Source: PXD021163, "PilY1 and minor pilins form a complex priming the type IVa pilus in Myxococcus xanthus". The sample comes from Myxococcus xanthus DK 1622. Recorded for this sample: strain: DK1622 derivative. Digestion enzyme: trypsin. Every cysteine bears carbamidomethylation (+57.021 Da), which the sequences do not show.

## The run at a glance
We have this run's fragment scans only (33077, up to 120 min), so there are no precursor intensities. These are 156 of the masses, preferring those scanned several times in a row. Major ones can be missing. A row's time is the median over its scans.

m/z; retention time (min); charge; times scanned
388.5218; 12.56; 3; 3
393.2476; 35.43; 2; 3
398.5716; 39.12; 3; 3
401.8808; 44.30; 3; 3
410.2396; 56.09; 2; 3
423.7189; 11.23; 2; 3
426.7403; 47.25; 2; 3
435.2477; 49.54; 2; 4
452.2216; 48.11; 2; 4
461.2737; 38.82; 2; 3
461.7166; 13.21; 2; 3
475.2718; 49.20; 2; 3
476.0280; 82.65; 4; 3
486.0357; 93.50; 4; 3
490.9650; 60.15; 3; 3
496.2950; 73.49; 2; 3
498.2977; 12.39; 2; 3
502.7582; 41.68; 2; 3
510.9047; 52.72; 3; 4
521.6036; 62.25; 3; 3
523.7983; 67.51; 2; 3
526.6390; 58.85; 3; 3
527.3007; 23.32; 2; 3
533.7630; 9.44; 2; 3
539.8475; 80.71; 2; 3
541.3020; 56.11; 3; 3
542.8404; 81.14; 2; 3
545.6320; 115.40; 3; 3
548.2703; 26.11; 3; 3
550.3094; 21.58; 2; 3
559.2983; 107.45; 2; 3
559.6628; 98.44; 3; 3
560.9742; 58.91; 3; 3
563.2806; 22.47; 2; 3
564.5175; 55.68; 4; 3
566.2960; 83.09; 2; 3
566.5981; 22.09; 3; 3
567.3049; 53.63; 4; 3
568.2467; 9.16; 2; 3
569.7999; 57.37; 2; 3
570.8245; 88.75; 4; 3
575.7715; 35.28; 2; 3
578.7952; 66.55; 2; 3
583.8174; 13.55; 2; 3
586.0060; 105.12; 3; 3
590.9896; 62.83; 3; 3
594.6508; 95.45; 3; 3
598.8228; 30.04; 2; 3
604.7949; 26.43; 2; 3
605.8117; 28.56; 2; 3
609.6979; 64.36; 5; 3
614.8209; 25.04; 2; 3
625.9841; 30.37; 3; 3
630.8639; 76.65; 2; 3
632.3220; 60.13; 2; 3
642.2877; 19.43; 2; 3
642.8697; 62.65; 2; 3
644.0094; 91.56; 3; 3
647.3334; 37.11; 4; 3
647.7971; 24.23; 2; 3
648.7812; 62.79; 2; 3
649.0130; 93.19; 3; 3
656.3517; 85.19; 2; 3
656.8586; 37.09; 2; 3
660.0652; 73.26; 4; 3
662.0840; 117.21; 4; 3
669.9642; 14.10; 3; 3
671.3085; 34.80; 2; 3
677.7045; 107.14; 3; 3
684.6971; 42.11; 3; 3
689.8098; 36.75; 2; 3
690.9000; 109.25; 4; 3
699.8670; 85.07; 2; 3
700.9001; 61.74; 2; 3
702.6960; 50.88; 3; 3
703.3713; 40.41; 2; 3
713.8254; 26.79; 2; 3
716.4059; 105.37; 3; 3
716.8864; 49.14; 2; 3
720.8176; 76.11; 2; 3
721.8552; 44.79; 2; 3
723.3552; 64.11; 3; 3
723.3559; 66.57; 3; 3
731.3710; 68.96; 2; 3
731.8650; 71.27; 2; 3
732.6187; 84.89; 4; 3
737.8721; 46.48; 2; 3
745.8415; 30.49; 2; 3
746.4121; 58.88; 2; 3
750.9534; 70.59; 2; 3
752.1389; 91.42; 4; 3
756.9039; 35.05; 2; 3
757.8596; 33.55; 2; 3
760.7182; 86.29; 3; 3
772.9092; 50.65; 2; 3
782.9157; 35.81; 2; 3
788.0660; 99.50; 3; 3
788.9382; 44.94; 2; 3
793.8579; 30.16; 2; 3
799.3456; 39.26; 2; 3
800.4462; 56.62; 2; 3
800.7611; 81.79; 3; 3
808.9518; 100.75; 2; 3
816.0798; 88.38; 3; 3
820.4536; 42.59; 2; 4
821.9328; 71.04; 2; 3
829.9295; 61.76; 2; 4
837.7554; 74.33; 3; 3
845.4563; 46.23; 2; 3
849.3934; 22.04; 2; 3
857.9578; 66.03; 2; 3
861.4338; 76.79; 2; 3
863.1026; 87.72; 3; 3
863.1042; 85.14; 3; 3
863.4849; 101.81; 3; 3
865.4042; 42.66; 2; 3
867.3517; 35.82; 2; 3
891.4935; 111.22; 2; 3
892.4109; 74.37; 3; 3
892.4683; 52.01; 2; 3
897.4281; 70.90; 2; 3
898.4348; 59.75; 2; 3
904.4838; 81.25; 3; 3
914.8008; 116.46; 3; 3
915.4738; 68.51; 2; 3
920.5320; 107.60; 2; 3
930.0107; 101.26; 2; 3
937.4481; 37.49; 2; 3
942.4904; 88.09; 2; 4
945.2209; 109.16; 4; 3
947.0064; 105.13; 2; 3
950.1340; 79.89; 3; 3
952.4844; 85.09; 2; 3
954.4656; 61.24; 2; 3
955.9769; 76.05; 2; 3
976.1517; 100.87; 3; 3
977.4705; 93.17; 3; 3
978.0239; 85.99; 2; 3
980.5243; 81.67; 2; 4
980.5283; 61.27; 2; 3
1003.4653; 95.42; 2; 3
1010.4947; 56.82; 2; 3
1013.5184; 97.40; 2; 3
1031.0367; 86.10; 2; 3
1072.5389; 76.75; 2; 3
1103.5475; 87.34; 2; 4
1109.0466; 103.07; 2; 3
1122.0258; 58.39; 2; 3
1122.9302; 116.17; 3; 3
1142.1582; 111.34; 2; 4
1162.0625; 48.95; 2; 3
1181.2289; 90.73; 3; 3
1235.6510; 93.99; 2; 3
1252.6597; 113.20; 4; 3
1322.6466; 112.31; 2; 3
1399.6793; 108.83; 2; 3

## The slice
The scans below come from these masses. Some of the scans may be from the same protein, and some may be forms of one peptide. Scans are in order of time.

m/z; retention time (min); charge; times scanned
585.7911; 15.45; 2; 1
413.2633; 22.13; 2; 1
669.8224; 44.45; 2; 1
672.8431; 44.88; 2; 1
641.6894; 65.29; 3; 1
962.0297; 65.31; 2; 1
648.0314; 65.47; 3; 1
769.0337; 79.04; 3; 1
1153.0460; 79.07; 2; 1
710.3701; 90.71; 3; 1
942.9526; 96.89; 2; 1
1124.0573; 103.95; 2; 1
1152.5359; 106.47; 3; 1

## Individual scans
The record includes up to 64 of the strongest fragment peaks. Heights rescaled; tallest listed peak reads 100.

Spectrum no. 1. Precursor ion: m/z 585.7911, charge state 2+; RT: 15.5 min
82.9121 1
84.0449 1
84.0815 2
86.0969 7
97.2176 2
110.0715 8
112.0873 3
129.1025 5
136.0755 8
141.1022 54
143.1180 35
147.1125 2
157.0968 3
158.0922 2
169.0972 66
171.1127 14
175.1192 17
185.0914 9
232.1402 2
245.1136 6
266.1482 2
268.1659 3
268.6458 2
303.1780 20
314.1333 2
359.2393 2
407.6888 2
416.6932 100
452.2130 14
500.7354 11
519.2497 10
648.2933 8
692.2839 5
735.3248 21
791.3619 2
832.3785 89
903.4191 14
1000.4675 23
Marked peaks: y1 +R 175.1192; y3 +GA 303.1780; y5 +TD 519.2497; y6 +E 648.2933; y7 +S 735.3248; y8 +P 832.3785; y8²⁺ 416.6932; y9 +A 903.4191; y9²⁺ 452.2130; y10 +P 1000.4675; y10²⁺ 500.7354; b2 +AV 171.1127; b3 +P 268.1659; y1-NH3 158.0922; y8-H2O²⁺ 407.6888; a2 143.1180; PA-CO internal 141.1022; PS-CO internal 157.0968; PA internal 169.0972; PS internal 185.0914; PAP internal 266.1482; PSE internal 314.1333; immonium E-H2O 84.0449; immonium R-NH3 112.0873
Sequences that fit:
#1 AVPAPSETDGAR (confidence 0.99)

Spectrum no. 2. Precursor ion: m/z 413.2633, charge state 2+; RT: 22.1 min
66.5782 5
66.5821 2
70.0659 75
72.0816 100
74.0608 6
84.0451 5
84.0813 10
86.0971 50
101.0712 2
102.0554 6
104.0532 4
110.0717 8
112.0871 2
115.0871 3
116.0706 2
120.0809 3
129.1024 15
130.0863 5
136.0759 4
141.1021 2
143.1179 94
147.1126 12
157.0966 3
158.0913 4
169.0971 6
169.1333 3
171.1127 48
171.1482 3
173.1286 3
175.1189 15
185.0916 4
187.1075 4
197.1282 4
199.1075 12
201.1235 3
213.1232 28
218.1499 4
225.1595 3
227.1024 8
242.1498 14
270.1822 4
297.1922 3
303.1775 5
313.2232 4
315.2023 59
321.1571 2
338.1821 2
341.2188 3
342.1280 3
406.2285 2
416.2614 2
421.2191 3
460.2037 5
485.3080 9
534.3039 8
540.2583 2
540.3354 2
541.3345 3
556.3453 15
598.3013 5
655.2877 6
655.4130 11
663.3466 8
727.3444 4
Marked peaks: y1 +K 147.1126; y2 +A 218.1499; y3 +P 315.2023; y5 +AV 485.3080; y6 +A 556.3453; y7 +V 655.4130; b2 +AV 171.1127; b3 +V 270.1822; b4 +A 341.2188; y1-H2O 129.1024; y1-NH3 130.0863; y2-NH3 201.1235; y3-H2O 297.1922; a2 143.1179; a4 313.2232; PA-CO internal 141.1021; PA internal 169.0971; VP-CO internal 169.1333; VP internal 197.1282; VAA internal 242.1498; immonium P 70.0659; immonium V 72.0816; immonium K-NH3 84.0813
Sequences that fit:
#1 AVVAAVPAK (confidence 0.99)

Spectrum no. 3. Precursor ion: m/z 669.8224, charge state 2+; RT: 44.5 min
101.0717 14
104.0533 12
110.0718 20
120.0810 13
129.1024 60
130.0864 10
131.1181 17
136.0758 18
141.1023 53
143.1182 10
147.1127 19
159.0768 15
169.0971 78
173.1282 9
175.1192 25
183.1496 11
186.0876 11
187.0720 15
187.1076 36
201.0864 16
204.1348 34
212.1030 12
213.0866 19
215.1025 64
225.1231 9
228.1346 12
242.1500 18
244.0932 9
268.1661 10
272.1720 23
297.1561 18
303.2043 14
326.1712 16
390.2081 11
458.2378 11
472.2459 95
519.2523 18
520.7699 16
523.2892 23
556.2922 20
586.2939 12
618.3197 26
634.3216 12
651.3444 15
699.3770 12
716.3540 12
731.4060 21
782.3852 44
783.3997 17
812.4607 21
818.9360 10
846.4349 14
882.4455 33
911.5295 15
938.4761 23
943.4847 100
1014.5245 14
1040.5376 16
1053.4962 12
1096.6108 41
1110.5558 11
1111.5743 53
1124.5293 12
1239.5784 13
Marked peaks: y1 +K 147.1127; y2 +G 204.1348; y3 +V 303.2043; y5 +GY 523.2892; y6 +Q 651.3444; y6²⁺ 326.1712; y7 +M 782.3852; y9 +GV 938.4761; y10 +D 1053.4962; y11 +A 1124.5293; y12 +D 1239.5784; b2 +VD 215.1025; y1-H2O 129.1024; y1-NH3 130.0864; y6-NH3 634.3216; a2 187.1076; ADG internal 244.0932; immonium Q 101.0717; immonium M 104.0533; immonium Y 136.0758
Sequences that fit:
#1 VDADGVMQGYVGK (confidence 0.99)
Another precursor seems to contribute: AGVPAPDIVESGAR (2+), giving y1 175.1192; b3 228.1346; y4 390.2081; y5 519.2523; y6 618.3197; y7 731.4060; y8 846.4349; y9 943.4847; y10 1014.5245; y11 1111.5743

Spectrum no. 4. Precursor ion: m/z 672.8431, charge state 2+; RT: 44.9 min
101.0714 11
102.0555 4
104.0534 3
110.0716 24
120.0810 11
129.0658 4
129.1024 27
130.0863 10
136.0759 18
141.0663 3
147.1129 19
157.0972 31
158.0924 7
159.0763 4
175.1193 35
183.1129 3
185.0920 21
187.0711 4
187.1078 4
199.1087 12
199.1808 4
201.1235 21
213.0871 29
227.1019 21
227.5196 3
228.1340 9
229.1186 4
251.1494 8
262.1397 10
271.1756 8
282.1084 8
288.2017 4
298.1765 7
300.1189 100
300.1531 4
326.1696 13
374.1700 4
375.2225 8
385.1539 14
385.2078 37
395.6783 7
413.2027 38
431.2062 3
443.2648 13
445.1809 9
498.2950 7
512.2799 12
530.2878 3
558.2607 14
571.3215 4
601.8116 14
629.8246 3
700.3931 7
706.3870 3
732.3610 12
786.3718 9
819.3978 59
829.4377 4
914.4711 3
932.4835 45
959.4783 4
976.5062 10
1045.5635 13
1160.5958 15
Marked peaks: y1 +K 147.1129; y2 +D 262.1397; y3 +L 375.2225; y4 +H 512.2799; y6 +GY 732.3610; y7 +S 819.3978; y8 +I 932.4835; y9 +I 1045.5635; y10 +D 1160.5958; b2 +SP 185.0920; b3 +D 300.1189; b4 +I 413.2027; y1-H2O 129.1024; y1-NH3 130.0863; y8-H2O 914.4711; b3-H2O 282.1084; a2 157.0972; a4 385.2078; IS-H2O internal 183.1129; IS internal 201.1235; PD internal 213.0871; DI internal 229.1186; HL internal 251.1494; PDI internal 326.1696; SGYH internal 445.1809; immonium H 110.0716; immonium Y 136.0759
Sequences that fit:
#1 SPDIISGYHLDK (confidence 0.99)

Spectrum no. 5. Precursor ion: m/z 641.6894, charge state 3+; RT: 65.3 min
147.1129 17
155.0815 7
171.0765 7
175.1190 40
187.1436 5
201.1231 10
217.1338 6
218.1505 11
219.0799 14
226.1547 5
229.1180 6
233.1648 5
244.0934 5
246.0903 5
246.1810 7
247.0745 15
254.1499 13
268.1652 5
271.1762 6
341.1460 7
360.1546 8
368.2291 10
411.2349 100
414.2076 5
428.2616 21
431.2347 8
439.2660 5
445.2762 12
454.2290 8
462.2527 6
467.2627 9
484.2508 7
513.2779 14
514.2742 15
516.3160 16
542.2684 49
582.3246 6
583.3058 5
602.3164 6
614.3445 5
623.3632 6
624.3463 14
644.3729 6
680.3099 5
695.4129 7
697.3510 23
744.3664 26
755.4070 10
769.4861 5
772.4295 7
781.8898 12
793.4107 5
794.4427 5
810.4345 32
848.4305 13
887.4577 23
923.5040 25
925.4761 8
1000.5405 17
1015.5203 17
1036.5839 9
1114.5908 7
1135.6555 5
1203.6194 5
Marked peaks: y1 +K 147.1129; y2 +A 218.1505; y5 +GGI 445.2762; y6 +A 516.3160; y7 +Q 644.3729; y8 +Q 772.4295; y9 +D 887.4577; y10 +L 1000.5405; b2 +DL 229.1180; b5 +KPE 583.3058; b6 +N 697.3510; b7 +I 810.4345; y8-NH3 755.4070; b7-NH3 793.4107; a2 201.1231; PEN internal 341.1460; PENI internal 454.2290
Sequences that fit:
#1 DLKPENILLDQQAGGIAK (confidence 0.99)
Another precursor seems to contribute: RAEGQPPTTQVATLVGTLPYHEAK (4+), giving b4 414.2076; y4 484.2508; b5 542.2684; y6 744.3664; y9 1015.5203; y10 1114.5908

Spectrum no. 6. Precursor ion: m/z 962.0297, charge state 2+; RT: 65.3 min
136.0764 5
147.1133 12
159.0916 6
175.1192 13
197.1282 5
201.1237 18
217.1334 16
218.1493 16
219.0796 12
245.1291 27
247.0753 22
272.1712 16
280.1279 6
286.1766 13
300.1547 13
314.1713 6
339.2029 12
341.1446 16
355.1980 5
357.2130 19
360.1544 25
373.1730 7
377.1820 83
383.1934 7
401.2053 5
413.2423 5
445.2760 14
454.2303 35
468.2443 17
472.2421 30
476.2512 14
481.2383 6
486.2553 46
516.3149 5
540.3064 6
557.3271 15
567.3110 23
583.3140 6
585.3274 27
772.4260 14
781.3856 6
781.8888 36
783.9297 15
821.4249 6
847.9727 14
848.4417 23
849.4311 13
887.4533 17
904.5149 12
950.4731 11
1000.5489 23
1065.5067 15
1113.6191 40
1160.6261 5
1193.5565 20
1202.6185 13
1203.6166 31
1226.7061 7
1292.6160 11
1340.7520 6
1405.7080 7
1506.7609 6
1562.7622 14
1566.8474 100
Same neutral mass as scan 5, at another charge and at about the same time. Shared peaks include that scan's b5, y1, y2, y5, y6, y8, y9 and y10.
Marked peaks: y1 +K 147.1133; y2 +A 218.1493; y5 +GGI 445.2760; y6 +A 516.3149; y8 +QQ 772.4260; y9 +D 887.4533; y10 +L 1000.5489; y11 +L 1113.6191; y12 +I 1226.7061; y13 +N 1340.7520; y15 +PE 1566.8474; y15²⁺ 783.9297; y16²⁺ +K 847.9727; y17²⁺ +L 904.5149; b3 +DLK 357.2130; b5 +PE 583.3140; b3-H2O 339.2029; b10-H2O²⁺ 567.3110; a2 201.1237; PEN internal 341.1446; KPE internal 355.1980; PENI internal 454.2303
Sequences that fit:
#1 DLKPENILLDQQAGGIAK (confidence 0.99)

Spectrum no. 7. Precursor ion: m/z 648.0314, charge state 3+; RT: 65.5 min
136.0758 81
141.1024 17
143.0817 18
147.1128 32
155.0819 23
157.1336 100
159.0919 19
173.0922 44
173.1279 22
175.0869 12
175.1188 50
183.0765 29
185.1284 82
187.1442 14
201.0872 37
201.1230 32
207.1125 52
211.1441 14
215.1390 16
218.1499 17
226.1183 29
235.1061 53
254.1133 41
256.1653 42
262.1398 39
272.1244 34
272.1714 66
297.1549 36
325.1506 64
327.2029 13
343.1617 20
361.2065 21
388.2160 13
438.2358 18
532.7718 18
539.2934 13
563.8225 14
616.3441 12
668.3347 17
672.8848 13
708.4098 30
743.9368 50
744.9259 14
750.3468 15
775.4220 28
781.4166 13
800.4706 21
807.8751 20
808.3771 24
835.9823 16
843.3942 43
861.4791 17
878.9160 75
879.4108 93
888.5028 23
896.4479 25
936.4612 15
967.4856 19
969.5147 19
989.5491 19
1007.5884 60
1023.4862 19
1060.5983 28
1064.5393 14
Marked peaks: y1 +K 147.1128; y2 +D 262.1398; y3 +V 361.2065; y9 1007.5884; y11²⁺ +SH 616.3441; y12²⁺ +L 672.8848; y13²⁺ +A 708.4098; y15²⁺ +LA 800.4706; y16²⁺ +A 835.9823; b2 +EA 201.0872; b3 +A 272.1244; b4 +A 343.1617; y10-H2O²⁺ 563.8225; b2-H2O 183.0765; b3-H2O 254.1133; b4-H2O 325.1506; b5-H2O 438.2358; a2 173.0922; AAL internal 256.1653; AAAL internal 327.2029
Sequences that fit:
#1 EAAALAALSHPHIVSIVDK (confidence 0.99)

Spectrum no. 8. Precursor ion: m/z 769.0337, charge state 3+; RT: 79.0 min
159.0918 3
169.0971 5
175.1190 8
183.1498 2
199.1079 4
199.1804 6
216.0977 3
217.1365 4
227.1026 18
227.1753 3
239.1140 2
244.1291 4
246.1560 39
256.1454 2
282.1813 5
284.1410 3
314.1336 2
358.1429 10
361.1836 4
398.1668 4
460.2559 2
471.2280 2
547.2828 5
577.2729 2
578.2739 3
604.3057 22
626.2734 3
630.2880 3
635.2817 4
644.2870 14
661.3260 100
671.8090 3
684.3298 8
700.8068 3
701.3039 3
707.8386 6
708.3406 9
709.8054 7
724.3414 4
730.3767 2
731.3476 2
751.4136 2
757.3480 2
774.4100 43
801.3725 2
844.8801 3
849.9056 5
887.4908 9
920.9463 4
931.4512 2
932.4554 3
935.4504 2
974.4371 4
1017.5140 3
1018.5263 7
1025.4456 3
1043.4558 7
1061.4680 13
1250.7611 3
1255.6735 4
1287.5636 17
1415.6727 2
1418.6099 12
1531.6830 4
Marked peaks: y1 +R 175.1190; y2 +A 246.1560; y3 +D 361.1836; y4 +V 460.2559; y5 +S 547.2828; y6 +G 604.3057; y7 +G 661.3260; y8 +L 774.4100; y9 +L 887.4908; y10 +M 1018.5263; b6 577.2729; b7 +F 724.3414; b9 +YS 974.4371; b10 +S 1061.4680; b12 +PE 1287.5636; b12²⁺ 644.2870; b13 +M 1418.6099; b13²⁺ 709.8054; b14 +L 1531.6830; b10-H2O 1043.4558; b12-H2O²⁺ 635.2817; b13-H2O²⁺ 700.8068; b14-H2O²⁺ 757.3480; PE-CO internal 199.1079; LL-CO internal 199.1804; PE internal 227.1026; LL internal 227.1753; GSV internal 244.1291; SPE internal 314.1336; PEM internal 358.1429; PEML internal 471.2280; b13-H2O²⁺ iso1 701.3039
Sequences that fit:
#1 GPLGDHFYSSPEMLLGGSVDAR (confidence 0.99)

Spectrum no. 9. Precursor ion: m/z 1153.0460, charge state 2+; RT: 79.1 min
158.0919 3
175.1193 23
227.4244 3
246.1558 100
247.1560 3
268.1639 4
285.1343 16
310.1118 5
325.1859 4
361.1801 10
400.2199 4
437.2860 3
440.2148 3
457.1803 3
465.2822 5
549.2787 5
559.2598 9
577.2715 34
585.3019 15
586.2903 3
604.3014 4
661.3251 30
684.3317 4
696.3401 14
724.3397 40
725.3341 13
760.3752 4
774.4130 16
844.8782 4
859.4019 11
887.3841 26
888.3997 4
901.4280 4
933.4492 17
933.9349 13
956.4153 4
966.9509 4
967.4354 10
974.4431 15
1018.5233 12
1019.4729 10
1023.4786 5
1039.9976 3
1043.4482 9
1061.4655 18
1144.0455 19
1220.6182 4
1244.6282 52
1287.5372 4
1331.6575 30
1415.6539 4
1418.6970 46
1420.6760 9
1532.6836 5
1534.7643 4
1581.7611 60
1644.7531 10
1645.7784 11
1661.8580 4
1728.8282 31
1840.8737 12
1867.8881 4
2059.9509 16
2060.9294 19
The same neutral mass as scan 8, at another charge and at about the same time. The peaks in common include scan 8's b10, y1, y2, y3, y6, y7, y8 and y10.
Marked peaks: y1 +R 175.1193; y2 +A 246.1558; y3 +D 361.1801; y6 +GSV 604.3014; y7 +G 661.3251; y8 +L 774.4130; y10 +ML 1018.5233; y12 +PE 1244.6282; y13 +S 1331.6575; y14 +S 1418.6970; y15 +Y 1581.7611; y16 +F 1728.8282; y17²⁺ +H 933.4492; y19²⁺ +GD 1019.4729; b3 +GPL 268.1639; b4 +G 325.1859; b5 +D 440.2148; b6 +H 577.2715; b7 +F 724.3397; b9 +YS 974.4431; b10 +S 1061.4655; b15 1644.7531; b20 2059.9509; y1-NH3 158.0919; y6-H2O 586.2903; b6-H2O 559.2598; b9-H2O 956.4153; b10-H2O 1043.4482; a6 549.2787; a7 696.3401; precursor-H2O²⁺ 1144.0455; HF internal 285.1343; GDH internal 310.1118; GDHF internal 457.1803
Sequences that fit:
#1 GPLGDHFYSSPEMLLGGSVDAR (confidence 0.99)

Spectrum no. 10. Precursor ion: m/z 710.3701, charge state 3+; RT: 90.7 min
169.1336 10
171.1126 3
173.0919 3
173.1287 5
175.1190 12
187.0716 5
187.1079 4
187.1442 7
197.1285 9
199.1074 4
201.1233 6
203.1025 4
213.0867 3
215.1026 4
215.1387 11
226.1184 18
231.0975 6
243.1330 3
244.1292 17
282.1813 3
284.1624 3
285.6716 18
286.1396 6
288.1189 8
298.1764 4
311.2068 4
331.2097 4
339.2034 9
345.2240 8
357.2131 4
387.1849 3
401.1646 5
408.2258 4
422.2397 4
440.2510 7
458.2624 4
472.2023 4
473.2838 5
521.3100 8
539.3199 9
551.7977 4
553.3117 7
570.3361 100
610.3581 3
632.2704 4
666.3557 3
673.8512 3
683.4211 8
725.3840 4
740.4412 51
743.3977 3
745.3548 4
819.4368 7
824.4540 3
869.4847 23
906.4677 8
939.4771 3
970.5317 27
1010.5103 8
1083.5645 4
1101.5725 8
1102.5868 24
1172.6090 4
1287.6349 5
Marked peaks: y1 +R 175.1190; y3 +GL 345.2240; y4 +Q 473.2838; y5 +P 570.3361; y5²⁺ 285.6716; y6 +L 683.4211; y7 +G 740.4412; y8 +E 869.4847; y9 +T 970.5317; y10 +M 1101.5725; y11 +A 1172.6090; y12 +D 1287.6349; b3 +AAT 244.1292; b4 +L 357.2131; b5 +T 458.2624; b8 +VAD 743.3977; y5-NH3 553.3117; y10-H2O 1083.5645; b3-H2O 226.1184; b4-H2O 339.2034; b5-H2O 440.2510; b6-H2O 539.3199; b7-H2O 610.3581; b8-H2O 725.3840; b9-H2O 824.4540; b10-H2O 939.4771; b11-H2O 1010.5103; VA internal 171.1126; AT internal 173.0919; TV-CO internal 173.1287; AD internal 187.0716; DV-CO internal 187.1079; TL-CO internal 187.1442; TL-H2O internal 197.1285; TV internal 201.1233; TE-CO internal 203.1025; TE-H2O internal 213.0867; DV internal 215.1026; TL internal 215.1387; TE internal 231.0975; VAD internal 286.1396; TEG internal 288.1189; TVAD internal 387.1849; ADVD internal 401.1646
Sequences that fit:
#1 AATLTVADVDAMTEGLPQGLR (confidence 0.99)

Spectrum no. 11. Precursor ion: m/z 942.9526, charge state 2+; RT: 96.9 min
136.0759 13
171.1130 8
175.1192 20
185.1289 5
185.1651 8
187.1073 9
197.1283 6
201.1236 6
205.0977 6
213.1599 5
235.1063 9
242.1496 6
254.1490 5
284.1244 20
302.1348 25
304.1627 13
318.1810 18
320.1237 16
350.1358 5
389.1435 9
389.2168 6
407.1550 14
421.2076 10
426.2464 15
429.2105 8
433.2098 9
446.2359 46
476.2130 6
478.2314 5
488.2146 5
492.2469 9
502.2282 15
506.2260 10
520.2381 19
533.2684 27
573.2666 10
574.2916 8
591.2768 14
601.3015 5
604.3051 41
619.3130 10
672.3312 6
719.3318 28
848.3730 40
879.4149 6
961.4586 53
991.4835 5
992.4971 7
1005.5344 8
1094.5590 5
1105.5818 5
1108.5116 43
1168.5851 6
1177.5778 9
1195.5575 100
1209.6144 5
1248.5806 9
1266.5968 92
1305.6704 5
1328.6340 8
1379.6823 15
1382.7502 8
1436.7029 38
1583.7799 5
Marked peaks: y1 +R 175.1192; y4 +PSS 446.2359; y5 +S 533.2684; y6 +A 604.3051; y7 +D 719.3318; y8 +E 848.3730; y9 +L 961.4586; y11 +SF 1195.5575; y12 +A 1266.5968; y13 +L 1379.6823; y14 +G 1436.7029; y15 +F 1583.7799; b2 +VS 187.1073; b3 +D 302.1348; b5 +FG 506.2260; b6 +L 619.3130; y4-NH3 429.2105; y12-H2O 1248.5806; b3-H2O 284.1244; b5-H2O 488.2146; b6-H2O 601.3015; b7-H2O 672.3312; a5 478.2314; GL internal 171.1130; LA internal 185.1289; FG internal 205.0977; SF internal 235.1063; GLA internal 242.1496; FGL internal 318.1810; DFG internal 320.1237; SDF internal 350.1358; FGLA internal 389.2168; SDFG internal 407.1550; DFGL internal 433.2098
Sequences that fit:
#1 VSDFGLASFLEDASPSSR (confidence 0.99)

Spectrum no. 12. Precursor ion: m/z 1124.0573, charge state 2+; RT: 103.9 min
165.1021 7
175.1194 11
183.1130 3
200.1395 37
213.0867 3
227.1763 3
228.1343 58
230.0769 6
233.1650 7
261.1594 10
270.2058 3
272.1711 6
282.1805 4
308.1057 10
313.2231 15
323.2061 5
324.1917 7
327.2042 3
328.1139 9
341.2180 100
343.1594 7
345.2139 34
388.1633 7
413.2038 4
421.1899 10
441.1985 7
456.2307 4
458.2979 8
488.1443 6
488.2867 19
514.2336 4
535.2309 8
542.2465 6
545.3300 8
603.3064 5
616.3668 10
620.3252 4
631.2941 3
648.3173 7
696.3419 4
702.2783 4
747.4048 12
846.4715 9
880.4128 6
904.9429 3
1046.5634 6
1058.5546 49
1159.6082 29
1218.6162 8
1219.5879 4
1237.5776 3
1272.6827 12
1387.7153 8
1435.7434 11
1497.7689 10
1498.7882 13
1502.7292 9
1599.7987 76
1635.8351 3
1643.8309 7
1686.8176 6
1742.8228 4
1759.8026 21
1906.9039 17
Marked peaks: y3 +PTK 345.2139; y4 +L 458.2979; y5 +S 545.3300; y6 +A 616.3668; y7 +M 747.4048; y8 +V 846.4715; y10 +PD 1058.5546; y11 +T 1159.6082; y12 +I 1272.6827; y13 +D 1387.7153; y14 +D 1502.7292; y15 +P 1599.7987; y16 +C 1759.8026; y16²⁺ 880.4128; y17 +F 1906.9039; b2 +NL 228.1343; b3 +L 341.2180; b4 +F 488.2867; b5 +C 648.3173; y3-H2O 327.2042; b3-H2O 323.2061; b3-NH3 324.1917; b5-NH3 631.2941; a2 200.1395; a3 313.2231; a5 620.3252; PD internal 213.0867; LL internal 227.1763; LF-CO internal 233.1650; LF internal 261.1594; FC internal 308.1057; PDD internal 328.1139; TPDV internal 413.2038; LFC internal 421.1899; PDDI internal 441.1985; CPDD internal 488.1443; PDVMA internal 514.2336; PDDIT internal 542.2465
Sequences that fit:
#1 NLLFCPDDITPDVMASLPTK (confidence 0.99)

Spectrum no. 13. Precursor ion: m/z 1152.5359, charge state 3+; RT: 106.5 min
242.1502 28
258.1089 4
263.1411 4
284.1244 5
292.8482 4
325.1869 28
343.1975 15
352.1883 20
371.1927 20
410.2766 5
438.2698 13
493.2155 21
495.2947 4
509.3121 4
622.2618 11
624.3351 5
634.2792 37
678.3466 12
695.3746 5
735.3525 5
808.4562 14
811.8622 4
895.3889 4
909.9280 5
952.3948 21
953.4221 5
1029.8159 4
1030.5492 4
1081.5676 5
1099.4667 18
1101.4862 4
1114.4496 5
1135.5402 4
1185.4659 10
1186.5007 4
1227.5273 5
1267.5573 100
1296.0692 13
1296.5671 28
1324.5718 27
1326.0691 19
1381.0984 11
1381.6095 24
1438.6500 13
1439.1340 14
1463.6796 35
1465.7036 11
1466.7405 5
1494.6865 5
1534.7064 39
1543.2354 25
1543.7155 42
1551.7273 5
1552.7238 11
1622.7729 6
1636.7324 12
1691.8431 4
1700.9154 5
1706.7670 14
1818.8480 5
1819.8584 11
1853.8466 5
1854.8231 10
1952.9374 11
Marked peaks: y4 493.2155; y5 +E 622.2618; y6 +I 735.3525; y7 +C 895.3889; y8 +G 952.3948; y9 +F 1099.4667; y11 +PA 1267.5573; y11²⁺ 634.2792; y13 +PV 1463.6796; y14 +A 1534.7064; y16 +GD 1706.7670; y17 +F 1853.8466; y23²⁺ 1296.0692; y24²⁺ +G 1324.5718; y25²⁺ +L 1381.0984; y27²⁺ +LN 1494.6865; y28²⁺ +P 1543.2354; b3 +AIG 242.1502; b4 +E 371.1927; b7 +PLN 695.3746; b8 +L 808.4562; b14 1465.7036; b7-NH3 678.3466; b30-NH3²⁺ 1552.7238; a4 343.1975; GEP internal 284.1244; PLN internal 325.1869; PLNL internal 438.2698; PLNLG internal 495.2947; y23²⁺ iso1 1296.5671; y25²⁺ iso1 1381.6095
Sequences that fit:
#1 AIGEPLNLGPGWMEHFGDAPVPAFGCIEGTCR (confidence 0.99)

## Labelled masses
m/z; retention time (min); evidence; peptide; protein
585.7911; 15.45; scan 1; AVPAPSETDGAR; Serine/threonine protein kinase (Q1D7I7)
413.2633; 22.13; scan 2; AVVAAVPAK; Serine/threonine protein kinase (Q1DD50)
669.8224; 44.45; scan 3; VDADGVMQGYVGK; Serine/threonine protein kinase (Q1DD50)
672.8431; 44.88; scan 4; SPDIISGYHLDK; Serine/threonine protein kinase (Q1DD50)
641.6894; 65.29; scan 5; DLKPENILLDQQAGGIAK; Serine/threonine protein kinase (Q1DD50)
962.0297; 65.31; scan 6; DLKPENILLDQQAGGIAK; Serine/threonine protein kinase (Q1DD50)
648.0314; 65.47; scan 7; EAAALAALSHPHIVSIVDK; Serine/threonine protein kinase (Q1DD50)
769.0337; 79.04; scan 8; GPLGDHFYSSPEMLLGGSVDAR; Serine/threonine protein kinase (Q1D7I7)
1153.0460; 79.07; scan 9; GPLGDHFYSSPEMLLGGSVDAR; Serine/threonine protein kinase (Q1D7I7)
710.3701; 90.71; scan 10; AATLTVADVDAMTEGLPQGLR; Serine/threonine protein kinase (Q1D7I7)
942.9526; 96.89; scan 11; VSDFGLASFLEDASPSSR; Serine/threonine protein kinase (Q1DD50)
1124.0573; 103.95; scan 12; NLLFCPDDITPDVMASLPTK; Serine/threonine protein kinase (Q1D7I7)
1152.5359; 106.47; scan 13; AIGEPLNLGPGWMEHFGDAPVPAFGCIEGTCR; Serine/threonine protein kinase (Q1DD50)

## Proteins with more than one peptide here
- Scans 1, 8, 9, 10 and 12: 4 peptides of Serine/threonine protein kinase (MXAN_3183, Q1D7I7). These scans cover residues 58-69, 203-224, 242-261 and 289-309 of its 384 residues.
- Scans 2, 3, 4, 5, 6, 7, 11 and 13: 7 peptides of Serine/threonine protein kinase (MXAN_1163, Q1DD50). These scans cover residues 14-25, 69-87, 143-178, 503-515, 521-552 and 580-588 of its 612 residues.